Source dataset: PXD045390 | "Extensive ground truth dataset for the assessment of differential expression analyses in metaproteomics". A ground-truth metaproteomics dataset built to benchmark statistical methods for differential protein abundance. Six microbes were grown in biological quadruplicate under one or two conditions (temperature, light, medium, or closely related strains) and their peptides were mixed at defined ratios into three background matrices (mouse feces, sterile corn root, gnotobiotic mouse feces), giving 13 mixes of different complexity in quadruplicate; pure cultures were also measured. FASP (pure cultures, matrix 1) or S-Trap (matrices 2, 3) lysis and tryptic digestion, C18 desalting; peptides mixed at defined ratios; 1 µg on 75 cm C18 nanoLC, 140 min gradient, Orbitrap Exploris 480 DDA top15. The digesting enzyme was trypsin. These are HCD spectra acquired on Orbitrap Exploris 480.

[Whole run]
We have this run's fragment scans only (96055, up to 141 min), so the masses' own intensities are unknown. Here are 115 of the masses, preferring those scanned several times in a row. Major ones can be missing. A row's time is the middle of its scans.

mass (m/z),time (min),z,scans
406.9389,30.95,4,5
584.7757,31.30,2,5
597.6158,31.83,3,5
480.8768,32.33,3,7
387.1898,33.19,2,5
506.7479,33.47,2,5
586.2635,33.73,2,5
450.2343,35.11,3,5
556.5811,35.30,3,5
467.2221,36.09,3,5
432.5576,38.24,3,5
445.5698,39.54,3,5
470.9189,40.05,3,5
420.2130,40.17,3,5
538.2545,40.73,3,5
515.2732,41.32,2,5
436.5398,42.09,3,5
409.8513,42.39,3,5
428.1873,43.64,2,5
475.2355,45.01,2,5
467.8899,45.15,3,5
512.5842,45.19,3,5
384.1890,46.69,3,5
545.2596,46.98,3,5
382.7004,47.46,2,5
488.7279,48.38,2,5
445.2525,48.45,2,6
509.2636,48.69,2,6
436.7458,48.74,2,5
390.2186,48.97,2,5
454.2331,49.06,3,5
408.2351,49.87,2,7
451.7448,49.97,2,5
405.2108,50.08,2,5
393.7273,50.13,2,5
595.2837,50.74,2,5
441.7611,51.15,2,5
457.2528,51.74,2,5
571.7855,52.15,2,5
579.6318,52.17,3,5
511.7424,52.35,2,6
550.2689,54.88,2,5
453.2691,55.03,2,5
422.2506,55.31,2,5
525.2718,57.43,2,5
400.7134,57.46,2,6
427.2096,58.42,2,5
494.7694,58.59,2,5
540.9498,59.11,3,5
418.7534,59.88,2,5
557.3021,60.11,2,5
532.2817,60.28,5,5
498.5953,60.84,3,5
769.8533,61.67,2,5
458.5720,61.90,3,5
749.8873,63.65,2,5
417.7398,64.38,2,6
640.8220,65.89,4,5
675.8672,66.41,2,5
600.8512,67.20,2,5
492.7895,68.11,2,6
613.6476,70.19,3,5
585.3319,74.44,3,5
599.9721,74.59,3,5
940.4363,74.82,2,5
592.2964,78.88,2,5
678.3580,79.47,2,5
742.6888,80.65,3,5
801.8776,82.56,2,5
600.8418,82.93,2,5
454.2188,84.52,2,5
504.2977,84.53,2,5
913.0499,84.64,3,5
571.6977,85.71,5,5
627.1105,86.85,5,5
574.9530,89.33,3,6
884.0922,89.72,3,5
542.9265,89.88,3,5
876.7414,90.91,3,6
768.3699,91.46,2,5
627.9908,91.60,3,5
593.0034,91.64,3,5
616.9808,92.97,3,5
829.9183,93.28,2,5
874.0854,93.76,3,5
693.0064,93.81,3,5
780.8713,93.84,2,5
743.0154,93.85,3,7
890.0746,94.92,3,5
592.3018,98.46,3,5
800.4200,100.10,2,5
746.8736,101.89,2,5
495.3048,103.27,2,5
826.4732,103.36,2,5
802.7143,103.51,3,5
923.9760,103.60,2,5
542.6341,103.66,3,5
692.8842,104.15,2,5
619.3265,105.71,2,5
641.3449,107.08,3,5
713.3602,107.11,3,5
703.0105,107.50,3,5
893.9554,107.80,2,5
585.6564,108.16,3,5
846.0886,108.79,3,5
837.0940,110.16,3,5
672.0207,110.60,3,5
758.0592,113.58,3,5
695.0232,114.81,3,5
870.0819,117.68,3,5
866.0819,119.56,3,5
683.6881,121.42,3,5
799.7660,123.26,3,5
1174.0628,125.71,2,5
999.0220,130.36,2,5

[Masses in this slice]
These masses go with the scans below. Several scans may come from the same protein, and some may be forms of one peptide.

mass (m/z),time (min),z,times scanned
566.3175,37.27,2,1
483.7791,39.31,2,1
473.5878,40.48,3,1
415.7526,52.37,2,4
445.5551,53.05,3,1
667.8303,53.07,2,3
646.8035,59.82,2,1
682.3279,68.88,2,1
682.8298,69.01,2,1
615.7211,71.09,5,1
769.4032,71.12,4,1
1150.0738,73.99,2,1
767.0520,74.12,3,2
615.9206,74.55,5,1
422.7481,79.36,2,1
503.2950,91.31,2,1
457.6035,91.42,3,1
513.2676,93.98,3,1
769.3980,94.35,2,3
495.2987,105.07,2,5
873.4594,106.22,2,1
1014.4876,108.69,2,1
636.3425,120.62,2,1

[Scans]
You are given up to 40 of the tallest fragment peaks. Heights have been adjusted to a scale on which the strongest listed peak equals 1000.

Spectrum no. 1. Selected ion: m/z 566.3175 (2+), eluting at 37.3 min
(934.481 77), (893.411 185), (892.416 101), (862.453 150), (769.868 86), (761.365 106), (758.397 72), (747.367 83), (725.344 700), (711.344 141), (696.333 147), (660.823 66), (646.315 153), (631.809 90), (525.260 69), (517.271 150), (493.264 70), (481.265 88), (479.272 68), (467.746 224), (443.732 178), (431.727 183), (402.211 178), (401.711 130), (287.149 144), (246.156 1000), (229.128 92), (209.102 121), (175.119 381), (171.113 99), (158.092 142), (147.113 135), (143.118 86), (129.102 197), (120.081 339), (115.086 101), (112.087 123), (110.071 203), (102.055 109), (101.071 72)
Sequences that fit:
  GLVHDVHQVK | 99%
Labelled peaks: 147.113 (y1), 862.453 (y7), 431.727 (y7++), 481.265 (y8++), 171.113 (b2), 758.397 (b7), 443.732 (b8++), 493.264 (b9++), 129.102 (y1-H2O), 143.118 (a2), 101.071 (immonium Q), 110.071 (immonium H)

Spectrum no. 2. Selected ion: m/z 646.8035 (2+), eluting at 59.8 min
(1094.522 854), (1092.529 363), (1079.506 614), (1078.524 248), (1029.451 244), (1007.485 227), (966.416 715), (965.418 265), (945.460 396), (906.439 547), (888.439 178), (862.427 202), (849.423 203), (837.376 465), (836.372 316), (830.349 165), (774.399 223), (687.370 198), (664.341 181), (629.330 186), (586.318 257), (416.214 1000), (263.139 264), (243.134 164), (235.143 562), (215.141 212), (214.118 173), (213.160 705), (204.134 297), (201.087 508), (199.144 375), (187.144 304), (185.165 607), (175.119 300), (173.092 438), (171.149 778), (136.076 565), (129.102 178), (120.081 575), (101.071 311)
Sequences that fit:
  AEFGNSTGLPDGK | 90%
Labelled peaks: 204.134 (y2), 416.214 (y4), 586.318 (y6), 687.370 (y7), 774.399 (y8), 888.439 (y9), 945.460 (y10), 1092.529 (y11), 201.087 (b2), 129.102 (y1-H2O), 173.092 (a2), 120.081 (immonium F)

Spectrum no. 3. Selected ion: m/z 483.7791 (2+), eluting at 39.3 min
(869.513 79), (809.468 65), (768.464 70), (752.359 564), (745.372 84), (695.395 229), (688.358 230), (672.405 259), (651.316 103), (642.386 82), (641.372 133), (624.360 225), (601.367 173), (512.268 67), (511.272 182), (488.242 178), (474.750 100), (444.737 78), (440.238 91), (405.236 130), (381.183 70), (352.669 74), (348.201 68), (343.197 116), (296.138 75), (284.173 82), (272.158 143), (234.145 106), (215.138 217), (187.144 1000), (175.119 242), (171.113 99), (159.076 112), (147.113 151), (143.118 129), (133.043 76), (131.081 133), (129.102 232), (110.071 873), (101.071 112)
Sequences that fit:
  SALALAHQR | 99%
Labelled peaks: 175.119 (y1), 440.238 (y3), 511.272 (y4), 624.360 (y5), 695.395 (y6), 348.201 (y6++), 159.076 (b2), 272.158 (b3), 343.197 (b4), 131.081 (a2), 101.071 (immonium Q), 110.071 (immonium H)

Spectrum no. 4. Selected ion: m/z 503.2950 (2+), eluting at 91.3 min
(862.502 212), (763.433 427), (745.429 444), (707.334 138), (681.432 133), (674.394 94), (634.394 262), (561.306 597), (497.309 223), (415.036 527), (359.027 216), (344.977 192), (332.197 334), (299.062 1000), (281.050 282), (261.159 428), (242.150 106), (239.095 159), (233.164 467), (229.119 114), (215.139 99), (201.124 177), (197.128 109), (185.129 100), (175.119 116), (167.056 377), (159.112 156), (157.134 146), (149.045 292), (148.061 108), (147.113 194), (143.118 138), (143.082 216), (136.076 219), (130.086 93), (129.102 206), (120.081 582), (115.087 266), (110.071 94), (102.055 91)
Sequences that fit:
  LFALPGM[Oxidation]IK | 98%
Labelled peaks: 147.113 (y1), 561.306 (y5), 674.394 (y6), 745.429 (y7), 261.159 (b2), 332.197 (b3), 129.102 (y1-H2O), 130.086 (y1-NH3), 497.309 (y5-CH4SO), 681.432 (y7-CH4SO), 233.164 (a2), 120.081 (immonium F)

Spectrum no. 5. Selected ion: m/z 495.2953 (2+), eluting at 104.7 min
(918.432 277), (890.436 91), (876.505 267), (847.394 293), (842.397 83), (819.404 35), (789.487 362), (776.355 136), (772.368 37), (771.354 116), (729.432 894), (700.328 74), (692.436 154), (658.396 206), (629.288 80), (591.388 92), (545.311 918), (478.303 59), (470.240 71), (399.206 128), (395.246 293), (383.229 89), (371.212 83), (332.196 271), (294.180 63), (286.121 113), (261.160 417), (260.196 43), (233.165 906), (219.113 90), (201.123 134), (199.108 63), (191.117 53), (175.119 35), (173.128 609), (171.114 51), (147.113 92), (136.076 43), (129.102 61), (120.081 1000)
Against scan 4, the neutral mass is about 16.00 Da lighter. Shared peaks include scan 4's b2, b3 and y1. Shifted by that mass: that scan's y5 to 545.311, y6 to 658.396, y7 to 729.432.
Sequences that fit:
  LFALPGMIK | 99%
Labelled peaks: 147.113 (y1), 260.196 (y2), 545.311 (y5), 658.396 (y6), 729.432 (y7), 876.505 (y8), 261.160 (b2), 332.196 (b3), 129.102 (y1-H2O), 233.165 (a2), 191.117 (int FA-CO), 219.113 (int FA), 286.121 (int PGM), 399.206 (int LPGM), 120.081 (immonium F)
Further peaks fit a co-eluting peptide: SIPTLAIFK [z=2] - 201.123 (b2), 294.180 (y2), 478.303 (y4), 591.388 (y5), 692.436 (y6), 789.487 (y7)

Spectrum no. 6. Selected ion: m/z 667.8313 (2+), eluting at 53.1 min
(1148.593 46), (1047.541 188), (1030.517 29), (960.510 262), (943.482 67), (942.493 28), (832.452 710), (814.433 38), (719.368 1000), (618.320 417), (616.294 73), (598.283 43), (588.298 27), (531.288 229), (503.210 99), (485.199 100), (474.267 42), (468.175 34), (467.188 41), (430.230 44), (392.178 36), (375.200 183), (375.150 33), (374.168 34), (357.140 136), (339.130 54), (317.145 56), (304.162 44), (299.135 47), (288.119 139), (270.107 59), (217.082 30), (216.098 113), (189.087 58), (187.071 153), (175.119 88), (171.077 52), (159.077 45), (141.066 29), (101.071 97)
Sequences that fit:
  ADTSQLTSGVAER | 99%
Labelled peaks: 175.119 (y1), 304.162 (y2), 375.200 (y3), 474.267 (y4), 531.288 (y5), 618.320 (y6), 719.368 (y7), 832.452 (y8), 960.510 (y9), 1047.541 (y10), 1148.593 (y11), 187.071 (b2), 288.119 (b3), 375.150 (b4), 503.210 (b5), 616.294 (b6), 942.493 (y9-H2O), 943.482 (y9-NH3), 1030.517 (y10-NH3), 270.107 (b3-H2O), 357.140 (b4-H2O), 485.199 (b5-H2O), 598.283 (b6-H2O), 159.077 (a2), 588.298 (a6), 171.077 (int TS-H2O), 189.087 (int TS), 216.098 (int SQ), 217.082 (int DT), 299.135 (int TSQ-H2O), 317.145 (int TSQ), 430.230 (int TSQL), 101.071 (immonium Q)

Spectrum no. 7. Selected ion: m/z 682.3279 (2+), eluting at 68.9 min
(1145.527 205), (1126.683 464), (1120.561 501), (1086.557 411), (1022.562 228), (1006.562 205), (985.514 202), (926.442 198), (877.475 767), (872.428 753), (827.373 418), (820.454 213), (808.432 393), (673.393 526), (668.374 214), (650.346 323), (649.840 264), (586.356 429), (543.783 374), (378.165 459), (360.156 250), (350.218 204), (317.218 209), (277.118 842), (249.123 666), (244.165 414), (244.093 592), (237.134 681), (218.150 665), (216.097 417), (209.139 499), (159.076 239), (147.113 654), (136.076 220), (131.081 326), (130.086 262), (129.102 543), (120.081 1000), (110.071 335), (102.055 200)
Sequences that fit:
  NEDQGFSPASLAK | 99%
Labelled peaks: 147.113 (y1), 218.150 (y2), 586.356 (y6), 673.393 (y7), 820.454 (y8), 877.475 (y9), 1120.561 (y11), 244.093 (b2), 129.102 (y1-H2O), 130.086 (y1-NH3), 216.097 (a2), 102.055 (immonium E), 120.081 (immonium F)
Further peaks fit a co-eluting peptide: HVIIGSNSVVLPK [z=2] - 237.134 (b2), 244.165 (y2), 350.218 (b3), 808.432 (b8), 1006.562 (b10), 1126.683 (y11)

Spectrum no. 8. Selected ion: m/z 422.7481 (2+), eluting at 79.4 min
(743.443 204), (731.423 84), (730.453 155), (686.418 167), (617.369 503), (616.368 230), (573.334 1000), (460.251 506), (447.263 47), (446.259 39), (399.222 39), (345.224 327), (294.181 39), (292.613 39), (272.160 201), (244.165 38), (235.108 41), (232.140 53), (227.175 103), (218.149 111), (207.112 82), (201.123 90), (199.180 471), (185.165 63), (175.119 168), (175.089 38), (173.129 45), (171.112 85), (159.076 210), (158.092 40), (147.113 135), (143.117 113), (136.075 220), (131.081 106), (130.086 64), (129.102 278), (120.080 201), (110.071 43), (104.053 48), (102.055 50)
Sequences that fit:
  TGILDLGR | 70%
  TGLLDLGR | 25%
I/L variants: identical fragment masses.
Labelled peaks for the first candidate: 175.119 (y1), 232.140 (y2), 345.224 (y3), 460.251 (y4), 573.334 (y5), 686.418 (y6), 743.443 (y7), 159.076 (b2), 272.160 (b3), 158.092 (y1-NH3), 131.081 (a2), 244.165 (a3), 143.117 (int GI-CO), 171.112 (int GI), 199.180 (int IL-CO), 227.175 (int IL), 399.222 (int GILD)

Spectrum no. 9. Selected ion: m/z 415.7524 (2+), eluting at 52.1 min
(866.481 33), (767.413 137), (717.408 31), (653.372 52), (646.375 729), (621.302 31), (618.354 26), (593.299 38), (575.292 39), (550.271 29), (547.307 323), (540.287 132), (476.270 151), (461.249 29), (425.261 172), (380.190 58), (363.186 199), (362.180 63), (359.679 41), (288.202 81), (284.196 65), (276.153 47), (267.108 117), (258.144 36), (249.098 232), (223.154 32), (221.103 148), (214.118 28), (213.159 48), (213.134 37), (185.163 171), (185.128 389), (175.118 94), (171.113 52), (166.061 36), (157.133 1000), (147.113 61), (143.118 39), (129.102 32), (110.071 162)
Sequences that fit:
  AIVAISEK | 98%
Labelled peaks: 147.113 (y1), 276.153 (y2), 363.186 (y3), 476.270 (y4), 547.307 (y5), 646.375 (y6), 185.128 (b2), 284.196 (b3), 129.102 (y1-H2O), 258.144 (y2-H2O), 157.133 (a2), 143.118 (int VA-CO), 171.113 (int VA), 185.163 (int IV-CO), 213.159 (int IV)
Further peaks fit a co-eluting peptide: EHIVNLDHLR [z=3] - 175.118 (y1), 267.108 (b2), 288.202 (y2), 380.190 (b3), 425.261 (y3), 540.287 (y4), 593.299 (b5), 653.372 (y5), 767.413 (y6), 866.481 (y7)

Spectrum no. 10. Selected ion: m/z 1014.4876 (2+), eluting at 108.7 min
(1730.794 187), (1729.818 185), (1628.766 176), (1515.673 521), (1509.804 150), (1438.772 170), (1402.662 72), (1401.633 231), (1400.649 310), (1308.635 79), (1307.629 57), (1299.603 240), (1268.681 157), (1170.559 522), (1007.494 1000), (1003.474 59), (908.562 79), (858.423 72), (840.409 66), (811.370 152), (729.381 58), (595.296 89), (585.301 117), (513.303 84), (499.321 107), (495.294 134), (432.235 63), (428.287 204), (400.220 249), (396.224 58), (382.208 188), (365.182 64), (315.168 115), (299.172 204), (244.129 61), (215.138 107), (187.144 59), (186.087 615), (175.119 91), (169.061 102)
Sequences that fit:
  GQITLDTEYPVSEYAWR | 99%
Labelled peaks: 175.119 (y1), 432.235 (y3), 595.296 (y4), 811.370 (y6), 1007.494 (y8), 1170.559 (y9), 1299.603 (y10), 1400.649 (y11), 1515.673 (y12), 1628.766 (y13), 1729.818 (y14), 186.087 (b2), 299.172 (b3), 400.220 (b4), 513.303 (b5), 729.381 (b7), 858.423 (b8), 169.061 (b2-NH3), 382.208 (b4-H2O), 495.294 (b5-H2O), 840.409 (b8-H2O), 1003.474 (b9-H2O), 187.144 (int IT-CO), 215.138 (int IT)

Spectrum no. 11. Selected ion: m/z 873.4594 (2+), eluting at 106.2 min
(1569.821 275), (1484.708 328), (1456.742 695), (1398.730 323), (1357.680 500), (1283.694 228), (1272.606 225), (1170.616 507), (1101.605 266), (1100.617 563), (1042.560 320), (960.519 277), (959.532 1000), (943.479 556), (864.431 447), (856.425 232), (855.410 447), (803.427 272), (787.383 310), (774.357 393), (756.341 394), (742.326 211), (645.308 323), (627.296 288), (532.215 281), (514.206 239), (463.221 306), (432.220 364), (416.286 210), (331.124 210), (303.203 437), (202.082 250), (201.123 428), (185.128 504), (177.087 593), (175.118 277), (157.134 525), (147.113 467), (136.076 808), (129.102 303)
Sequences that fit:
  ALYDLQVRPGDEVLSA | 99%
Labelled peaks: 177.087 (y2), 787.383 (y8), 943.479 (y9), 1042.560 (y10), 1170.616 (y11), 1283.694 (y12), 1398.730 (y13), 185.128 (b2), 463.221 (b4), 803.427 (b7), 959.532 (b8), 1357.680 (b12), 1456.742 (b13), 1569.821 (b14), 157.134 (a2), 201.123 (int LS), 136.076 (immonium Y)

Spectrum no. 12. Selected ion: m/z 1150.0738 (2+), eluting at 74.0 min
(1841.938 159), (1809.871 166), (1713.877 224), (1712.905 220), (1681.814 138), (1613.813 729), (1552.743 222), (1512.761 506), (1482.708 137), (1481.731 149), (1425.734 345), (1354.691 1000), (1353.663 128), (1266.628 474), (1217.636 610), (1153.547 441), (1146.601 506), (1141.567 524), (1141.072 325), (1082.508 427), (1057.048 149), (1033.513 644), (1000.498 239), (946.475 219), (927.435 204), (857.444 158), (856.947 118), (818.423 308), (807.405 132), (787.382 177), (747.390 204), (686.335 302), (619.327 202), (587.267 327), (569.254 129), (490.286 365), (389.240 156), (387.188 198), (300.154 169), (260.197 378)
Sequences that fit:
  GEISAEVTSAHALSQAQETELK | 99%
Labelled peaks: 260.197 (y2), 389.240 (y3), 490.286 (y4), 619.327 (y5), 747.390 (y6), 818.423 (y7), 946.475 (y8), 1033.513 (y9), 1146.601 (y10), 1217.636 (y11), 1354.691 (y12), 1425.734 (y13), 1512.761 (y14), 1613.813 (y15), 807.405 (y15++), 856.947 (y16++), 1841.938 (y17), 1000.498 (y19++), 1057.048 (y20++), 300.154 (b3), 387.188 (b4), 587.267 (b6), 686.335 (b7), 787.382 (b8), 1082.508 (b11), 1153.547 (b12), 1266.628 (b13), 1353.663 (b14), 1481.731 (b15), 1552.743 (b16), 1809.871 (b18), 569.254 (b6-H2O), 927.435 (b10-H2O), 1141.072 (precursor-H2O++), 1141.567 (precursor-NH3++), 857.444 (y16++ isotope)

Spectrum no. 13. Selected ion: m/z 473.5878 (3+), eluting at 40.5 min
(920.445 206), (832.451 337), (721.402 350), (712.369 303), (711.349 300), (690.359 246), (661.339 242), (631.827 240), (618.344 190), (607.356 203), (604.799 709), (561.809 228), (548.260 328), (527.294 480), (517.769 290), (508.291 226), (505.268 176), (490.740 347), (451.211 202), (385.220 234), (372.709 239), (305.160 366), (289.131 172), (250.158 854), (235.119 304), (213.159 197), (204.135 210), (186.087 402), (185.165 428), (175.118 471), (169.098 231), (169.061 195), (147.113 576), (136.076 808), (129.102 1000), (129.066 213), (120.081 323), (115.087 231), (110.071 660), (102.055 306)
Sequences that fit:
  RLDAAYTEARPR | 99%
Labelled peaks: 175.118 (y1), 250.158 (y4++), 517.769 (y9++), 631.827 (y11++), 385.220 (b3), 527.294 (b5), 690.359 (b6), 920.445 (b8), 712.369 (y6-NH3), 102.055 (immonium E), 136.076 (immonium Y)

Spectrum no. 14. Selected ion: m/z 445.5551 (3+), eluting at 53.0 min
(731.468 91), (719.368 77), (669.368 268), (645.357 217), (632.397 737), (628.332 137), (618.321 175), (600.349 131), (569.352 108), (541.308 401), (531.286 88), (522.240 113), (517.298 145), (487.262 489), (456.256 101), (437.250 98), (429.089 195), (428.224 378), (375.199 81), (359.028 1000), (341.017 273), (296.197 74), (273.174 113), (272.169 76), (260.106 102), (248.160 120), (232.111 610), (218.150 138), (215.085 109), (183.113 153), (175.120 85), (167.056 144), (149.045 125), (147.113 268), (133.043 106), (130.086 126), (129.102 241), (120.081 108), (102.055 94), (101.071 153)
The same neutral mass as scan 6, in a different charge state and at about the same time. Recurring here: scan 6's y1, y3, y5, y6 and y7.
Sequences that fit:
  ADTSQLTSGVAER | 90%
Labelled peaks: 175.120 (y1), 375.199 (y3), 531.286 (y5), 618.321 (y6), 719.368 (y7), 456.256 (y4-H2O), 101.071 (immonium Q), 102.055 (immonium E)
Further peaks fit a co-eluting peptide: RAAELM[Oxidation]QADLAK [z=3] - 147.113 (y1), 218.150 (y2), 428.224 (b4), 517.298 (y5), 541.308 (b5), 645.357 (y6)

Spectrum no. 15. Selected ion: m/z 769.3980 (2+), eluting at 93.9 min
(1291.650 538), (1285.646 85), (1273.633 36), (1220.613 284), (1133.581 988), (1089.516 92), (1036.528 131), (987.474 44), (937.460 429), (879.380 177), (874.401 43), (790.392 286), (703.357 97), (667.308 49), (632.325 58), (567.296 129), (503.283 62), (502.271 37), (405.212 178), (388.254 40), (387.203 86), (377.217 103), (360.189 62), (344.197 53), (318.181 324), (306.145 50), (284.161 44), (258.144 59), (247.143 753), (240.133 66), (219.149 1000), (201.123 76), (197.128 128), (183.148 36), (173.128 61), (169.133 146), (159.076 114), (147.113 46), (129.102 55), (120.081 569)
Sequences that fit:
  FVASPVFSAEDQLK | 99%
Labelled peaks: 147.113 (y1), 388.254 (y3), 503.283 (y4), 632.325 (y5), 703.357 (y6), 790.392 (y7), 937.460 (y8), 1036.528 (y9), 1133.581 (y10), 567.296 (y10++), 1220.613 (y11), 1291.650 (y12), 247.143 (b2), 318.181 (b3), 405.212 (b4), 129.102 (y1-H2O), 1273.633 (y12-H2O), 387.203 (b4-H2O), 219.149 (a2), 377.217 (a4), 159.076 (int AS), 169.133 (int PV-CO), 197.128 (int PV), 284.161 (int SPV), 306.145 (int FSA), 344.197 (int PVF), 120.081 (immonium F)
Further peaks fit a co-eluting peptide: VTGFLGSDNKPVPIPDYEAER [z=3] - 201.123 (b2), 258.144 (b3), 667.308 (y5), 879.380 (y7), 1089.516 (y9), 1285.646 (y11)

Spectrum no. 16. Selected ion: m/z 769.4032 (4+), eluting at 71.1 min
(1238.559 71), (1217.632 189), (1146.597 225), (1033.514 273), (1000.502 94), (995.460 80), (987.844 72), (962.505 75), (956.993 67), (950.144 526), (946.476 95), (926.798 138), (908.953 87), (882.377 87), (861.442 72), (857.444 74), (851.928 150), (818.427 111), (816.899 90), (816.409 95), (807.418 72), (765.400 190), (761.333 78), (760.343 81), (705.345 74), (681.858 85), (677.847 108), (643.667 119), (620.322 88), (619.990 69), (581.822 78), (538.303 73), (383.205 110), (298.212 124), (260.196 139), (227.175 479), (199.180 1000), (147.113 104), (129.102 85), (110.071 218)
Compared with scan 12, this peptide measures about 775.45 Da heavier. Recurring here: that scan's y2, y7, y8, y9, y10, y11, y15++ and y19++.
Sequences that fit:
  IIAANHRGEISAEVTSAHALSQAQETELK | 99%
Labelled peaks: 147.113 (y1), 260.196 (y2), 818.427 (y7), 946.476 (y8), 1033.514 (y9), 1146.597 (y10), 1217.632 (y11), 677.847 (y12++), 807.418 (y15++), 956.993 (y18++), 1000.502 (y19++), 950.144 (y27+++), 987.844 (y28+++), 227.175 (b2), 298.212 (b3), 962.505 (b9), 538.303 (b10++), 581.822 (b11++), 681.858 (b13++), 619.990 (b18+++), 643.667 (b19+++), 129.102 (y1-H2O), 199.180 (a2), 110.071 (immonium H), 620.322 (b18+++ isotope)

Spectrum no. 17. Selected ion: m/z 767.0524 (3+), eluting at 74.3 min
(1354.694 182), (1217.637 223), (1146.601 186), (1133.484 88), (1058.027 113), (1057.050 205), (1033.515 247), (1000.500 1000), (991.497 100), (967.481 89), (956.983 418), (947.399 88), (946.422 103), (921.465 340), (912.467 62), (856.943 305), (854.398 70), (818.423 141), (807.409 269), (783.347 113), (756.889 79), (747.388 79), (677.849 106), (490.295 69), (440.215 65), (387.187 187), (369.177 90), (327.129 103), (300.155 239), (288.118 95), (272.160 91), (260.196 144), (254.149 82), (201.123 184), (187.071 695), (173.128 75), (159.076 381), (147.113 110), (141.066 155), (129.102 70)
Same neutral mass as scan 12, at another charge and at about the same time. Shared peaks include scan 12's y9, y10, y11, y12, y15++, y16++, y19++ and y20++.
Sequences that fit:
  GEISAEVTSAHALSQAQETELK | 99%
Labelled peaks: 147.113 (y1), 260.196 (y2), 747.388 (y6), 818.423 (y7), 1033.515 (y9), 1146.601 (y10), 1217.637 (y11), 1354.694 (y12), 677.849 (y12++), 756.889 (y14++), 807.409 (y15++), 856.943 (y16++), 921.465 (y17++), 956.983 (y18++), 1000.500 (y19++), 1057.050 (y20++), 187.071 (b2), 300.155 (b3), 387.187 (b4), 129.102 (y1-H2O), 912.467 (y17-H2O++), 991.497 (y19-H2O++), 369.177 (b4-H2O), 440.215 (b5-H2O), 159.076 (a2), 272.160 (a3), 173.128 (int IS-CO), 201.123 (int IS), 288.118 (int SAE)

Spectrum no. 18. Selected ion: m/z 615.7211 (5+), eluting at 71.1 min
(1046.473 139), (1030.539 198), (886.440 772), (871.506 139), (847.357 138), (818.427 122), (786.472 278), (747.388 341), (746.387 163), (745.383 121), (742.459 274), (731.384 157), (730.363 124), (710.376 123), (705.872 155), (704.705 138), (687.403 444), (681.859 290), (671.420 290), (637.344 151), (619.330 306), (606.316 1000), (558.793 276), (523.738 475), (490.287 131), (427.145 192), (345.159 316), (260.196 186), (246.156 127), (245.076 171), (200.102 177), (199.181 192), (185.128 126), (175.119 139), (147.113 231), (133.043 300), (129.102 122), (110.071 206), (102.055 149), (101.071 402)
The same neutral mass as scan 16, at another charge and at about the same time. Recurring here: that scan's b13++, y1, y2 and y7.
Sequences that fit:
  IIAANHRGEISAEVTSAHALSQAQETELK | 90%
Labelled peaks: 147.113 (y1), 260.196 (y2), 490.287 (y4), 619.330 (y5), 747.388 (y6), 818.427 (y7), 681.859 (b13++), 710.376 (b21+++), 129.102 (y1-H2O), 730.363 (y6-NH3), 199.181 (a2), 101.071 (immonium Q), 102.055 (immonium E), 110.071 (immonium H)

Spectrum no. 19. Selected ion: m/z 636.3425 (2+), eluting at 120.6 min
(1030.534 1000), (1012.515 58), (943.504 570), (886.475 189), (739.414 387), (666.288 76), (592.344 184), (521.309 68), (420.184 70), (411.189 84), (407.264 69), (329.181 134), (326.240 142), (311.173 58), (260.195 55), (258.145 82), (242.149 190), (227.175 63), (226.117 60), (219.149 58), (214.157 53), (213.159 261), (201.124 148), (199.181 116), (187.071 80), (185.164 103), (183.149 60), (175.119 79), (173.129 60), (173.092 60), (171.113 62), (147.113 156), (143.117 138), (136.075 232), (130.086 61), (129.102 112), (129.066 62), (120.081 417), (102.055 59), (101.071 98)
Sequences that fit:
  AGISGFFANFLK | 99%
Labelled peaks: 147.113 (y1), 260.195 (y2), 407.264 (y3), 521.309 (y4), 592.344 (y5), 739.414 (y6), 886.475 (y7), 943.504 (y8), 1030.534 (y9), 129.066 (b2), 242.149 (b3), 329.181 (b4), 129.102 (y1-H2O), 130.086 (y1-NH3), 1012.515 (y9-H2O), 311.173 (b4-H2O), 101.071 (a2), 214.157 (a3), 143.117 (int GI-CO), 171.113 (int GI), 173.129 (int IS-CO), 201.124 (int IS), 258.145 (int GIS), 120.081 (immonium F)

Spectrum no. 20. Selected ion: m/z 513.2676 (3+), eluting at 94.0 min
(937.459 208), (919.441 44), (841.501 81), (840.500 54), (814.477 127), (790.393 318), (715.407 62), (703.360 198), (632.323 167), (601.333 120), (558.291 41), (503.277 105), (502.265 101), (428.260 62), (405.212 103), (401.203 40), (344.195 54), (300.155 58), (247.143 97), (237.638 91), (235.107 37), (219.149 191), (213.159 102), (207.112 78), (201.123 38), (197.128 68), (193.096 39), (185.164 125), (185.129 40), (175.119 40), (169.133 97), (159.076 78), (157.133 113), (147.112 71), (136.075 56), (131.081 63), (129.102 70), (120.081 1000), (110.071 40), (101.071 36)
The same neutral mass as scan 15, at another charge and at about the same time. The peaks in common include scan 15's b2, b4, y1, y4, y5, y6, y7 and y8.
Sequences that fit:
  FVASPVFSAEDQLK | 99%
Labelled peaks: 147.112 (y1), 503.277 (y4), 632.323 (y5), 703.360 (y6), 790.393 (y7), 937.459 (y8), 247.143 (b2), 405.212 (b4), 502.265 (b5), 601.333 (b6), 129.102 (y1-H2O), 919.441 (y8-H2O), 558.291 (y10-H2O++), 219.149 (a2), 131.081 (int AS-CO), 159.076 (int AS), 169.133 (int PV-CO), 197.128 (int PV), 207.112 (int FS-CO), 235.107 (int FS), 344.195 (int PVF), 101.071 (immonium Q), 120.081 (immonium F)

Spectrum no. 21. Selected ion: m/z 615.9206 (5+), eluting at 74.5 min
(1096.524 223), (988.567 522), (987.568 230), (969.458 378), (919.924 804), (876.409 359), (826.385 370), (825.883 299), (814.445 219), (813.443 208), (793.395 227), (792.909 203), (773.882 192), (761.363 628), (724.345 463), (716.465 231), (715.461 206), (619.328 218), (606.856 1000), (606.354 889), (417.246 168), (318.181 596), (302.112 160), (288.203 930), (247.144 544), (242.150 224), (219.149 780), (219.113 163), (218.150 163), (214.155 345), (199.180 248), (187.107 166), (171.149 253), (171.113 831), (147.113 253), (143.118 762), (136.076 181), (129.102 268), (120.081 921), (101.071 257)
Sequences that fit: unassigned

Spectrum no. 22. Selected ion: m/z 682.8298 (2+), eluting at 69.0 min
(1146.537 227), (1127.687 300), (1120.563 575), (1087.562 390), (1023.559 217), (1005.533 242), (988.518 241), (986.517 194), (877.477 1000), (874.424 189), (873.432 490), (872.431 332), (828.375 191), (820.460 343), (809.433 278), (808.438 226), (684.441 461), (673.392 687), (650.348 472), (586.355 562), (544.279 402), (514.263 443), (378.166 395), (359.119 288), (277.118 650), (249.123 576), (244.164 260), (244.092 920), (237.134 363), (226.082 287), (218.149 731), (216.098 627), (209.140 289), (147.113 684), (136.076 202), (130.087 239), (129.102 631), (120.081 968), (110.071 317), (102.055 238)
Sequences that fit:
  NEDQGFSPASLAK selected as M+1 | 99%
Labelled peaks: 147.113 (y1), 218.149 (y2), 586.355 (y6), 673.392 (y7), 820.460 (y8), 877.477 (y9), 1005.533 (y10), 1120.563 (y11), 244.092 (b2), 359.119 (b3), 129.102 (y1-H2O), 130.087 (y1-NH3), 988.518 (y10-NH3), 226.082 (b2-H2O), 216.098 (a2), 102.055 (immonium E), 120.081 (immonium F)

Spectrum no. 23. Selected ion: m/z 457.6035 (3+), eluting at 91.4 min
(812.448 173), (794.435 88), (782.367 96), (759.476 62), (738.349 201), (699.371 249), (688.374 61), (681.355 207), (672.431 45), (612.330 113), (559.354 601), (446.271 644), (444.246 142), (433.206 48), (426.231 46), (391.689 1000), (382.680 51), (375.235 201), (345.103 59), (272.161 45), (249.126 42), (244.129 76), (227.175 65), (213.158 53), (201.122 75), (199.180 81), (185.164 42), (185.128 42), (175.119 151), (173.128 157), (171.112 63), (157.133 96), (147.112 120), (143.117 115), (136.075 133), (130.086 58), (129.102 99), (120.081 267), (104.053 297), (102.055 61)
Sequences that fit:
  KDSLPASILASIR | 99%
Labelled peaks: 175.119 (y1), 375.235 (y3), 446.271 (y4), 559.354 (y5), 672.431 (y6), 759.476 (y7), 244.129 (b2), 444.246 (b4), 612.330 (b6), 699.371 (b7), 812.448 (b8), 426.231 (b4-H2O), 681.355 (b7-H2O), 794.435 (b8-H2O), 157.133 (int LA-CO), 173.128 (int SL-CO), 185.128 (int LA), 199.180 (int IL-CO), 201.122 (int SL), 227.175 (int IL), 272.161 (int ASI)

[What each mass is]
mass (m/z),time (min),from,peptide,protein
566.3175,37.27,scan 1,GLVHDVHQVK,Endonuclease/exonuclease/phosphatase family protein (Q1M674)
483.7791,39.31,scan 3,SALALAHQR,ATP-binding component of ABC transporter (Q1M703)
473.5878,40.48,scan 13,RLDAAYTEARPR,Endonuclease/exonuclease/phosphatase family protein (Q1M674)
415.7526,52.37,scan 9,AIVAISEK,atpH (or a close relative)
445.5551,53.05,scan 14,ADTSQLTSGVAER,atpH
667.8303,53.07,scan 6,ADTSQLTSGVAER,atpH
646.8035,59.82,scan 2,AEFGNSTGLPDGK,dacF
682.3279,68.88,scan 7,NEDQGFSPASLAK,dacF
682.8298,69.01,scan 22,NEDQGFSPASLAK selected as M+1,dacF
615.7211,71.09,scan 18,IIAANHRGEISAEVTSAHALSQAQETELK,atpH
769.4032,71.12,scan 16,IIAANHRGEISAEVTSAHALSQAQETELK,atpH
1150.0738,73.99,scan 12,GEISAEVTSAHALSQAQETELK,atpH
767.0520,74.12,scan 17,GEISAEVTSAHALSQAQETELK,atpH
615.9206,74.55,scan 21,not assigned,-
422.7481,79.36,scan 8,TGILDLGR (I or L uncertain),Endonuclease/exonuclease/phosphatase family protein (Q1M674)
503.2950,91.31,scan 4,LFALPGM[Oxidation]IK,atpH
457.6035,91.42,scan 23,KDSLPASILASIR,Endonuclease/exonuclease/phosphatase family protein (Q1M674)
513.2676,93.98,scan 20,FVASPVFSAEDQLK,atpH
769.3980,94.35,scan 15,FVASPVFSAEDQLK,atpH
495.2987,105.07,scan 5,LFALPGMIK,atpH
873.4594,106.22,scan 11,ALYDLQVRPGDEVLSA,ATP-binding component of ABC transporter (Q1M703)
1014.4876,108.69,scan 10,GQITLDTEYPVSEYAWR,dacF
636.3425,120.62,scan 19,AGISGFFANFLK,atpH

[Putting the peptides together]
- Scans 1, 8, 13 and 23: 4 peptides of Endonuclease/exonuclease/phosphatase family protein (pRL110314, Q1M674, Rhizobium johnstonii). These scans cover residues 5-17, 22-33, 84-91 and 122-131 of its 271 residues.
- Scans 2, 7, 10 and 22: 3 peptides of serine-type D-Ala-D-Ala carboxypeptidase (dacF, Q1MGF7, Rhizobium johnstonii). These scans cover residues 51-63, 77-93 and 160-172 of its 397 residues.
- Scans 3 and 11: 2 peptides of ATP-binding component of ABC transporter (pRL110034, Q1M703, Rhizobium johnstonii). These scans cover residues 298-306 and 638-653 of its 653 residues.
- Scans 4, 5, 6, 9, 12, 14, 15, 16, 17, 18, 19 and 20: 7 peptides of ATP synthase subunit delta (atpH, Q1MAY9, Rhizobium johnstonii). These scans cover residues 4-16, 54-87, 95-103 and 107-135 of its 188 residues. 1 of the peptides could also come from a close relative.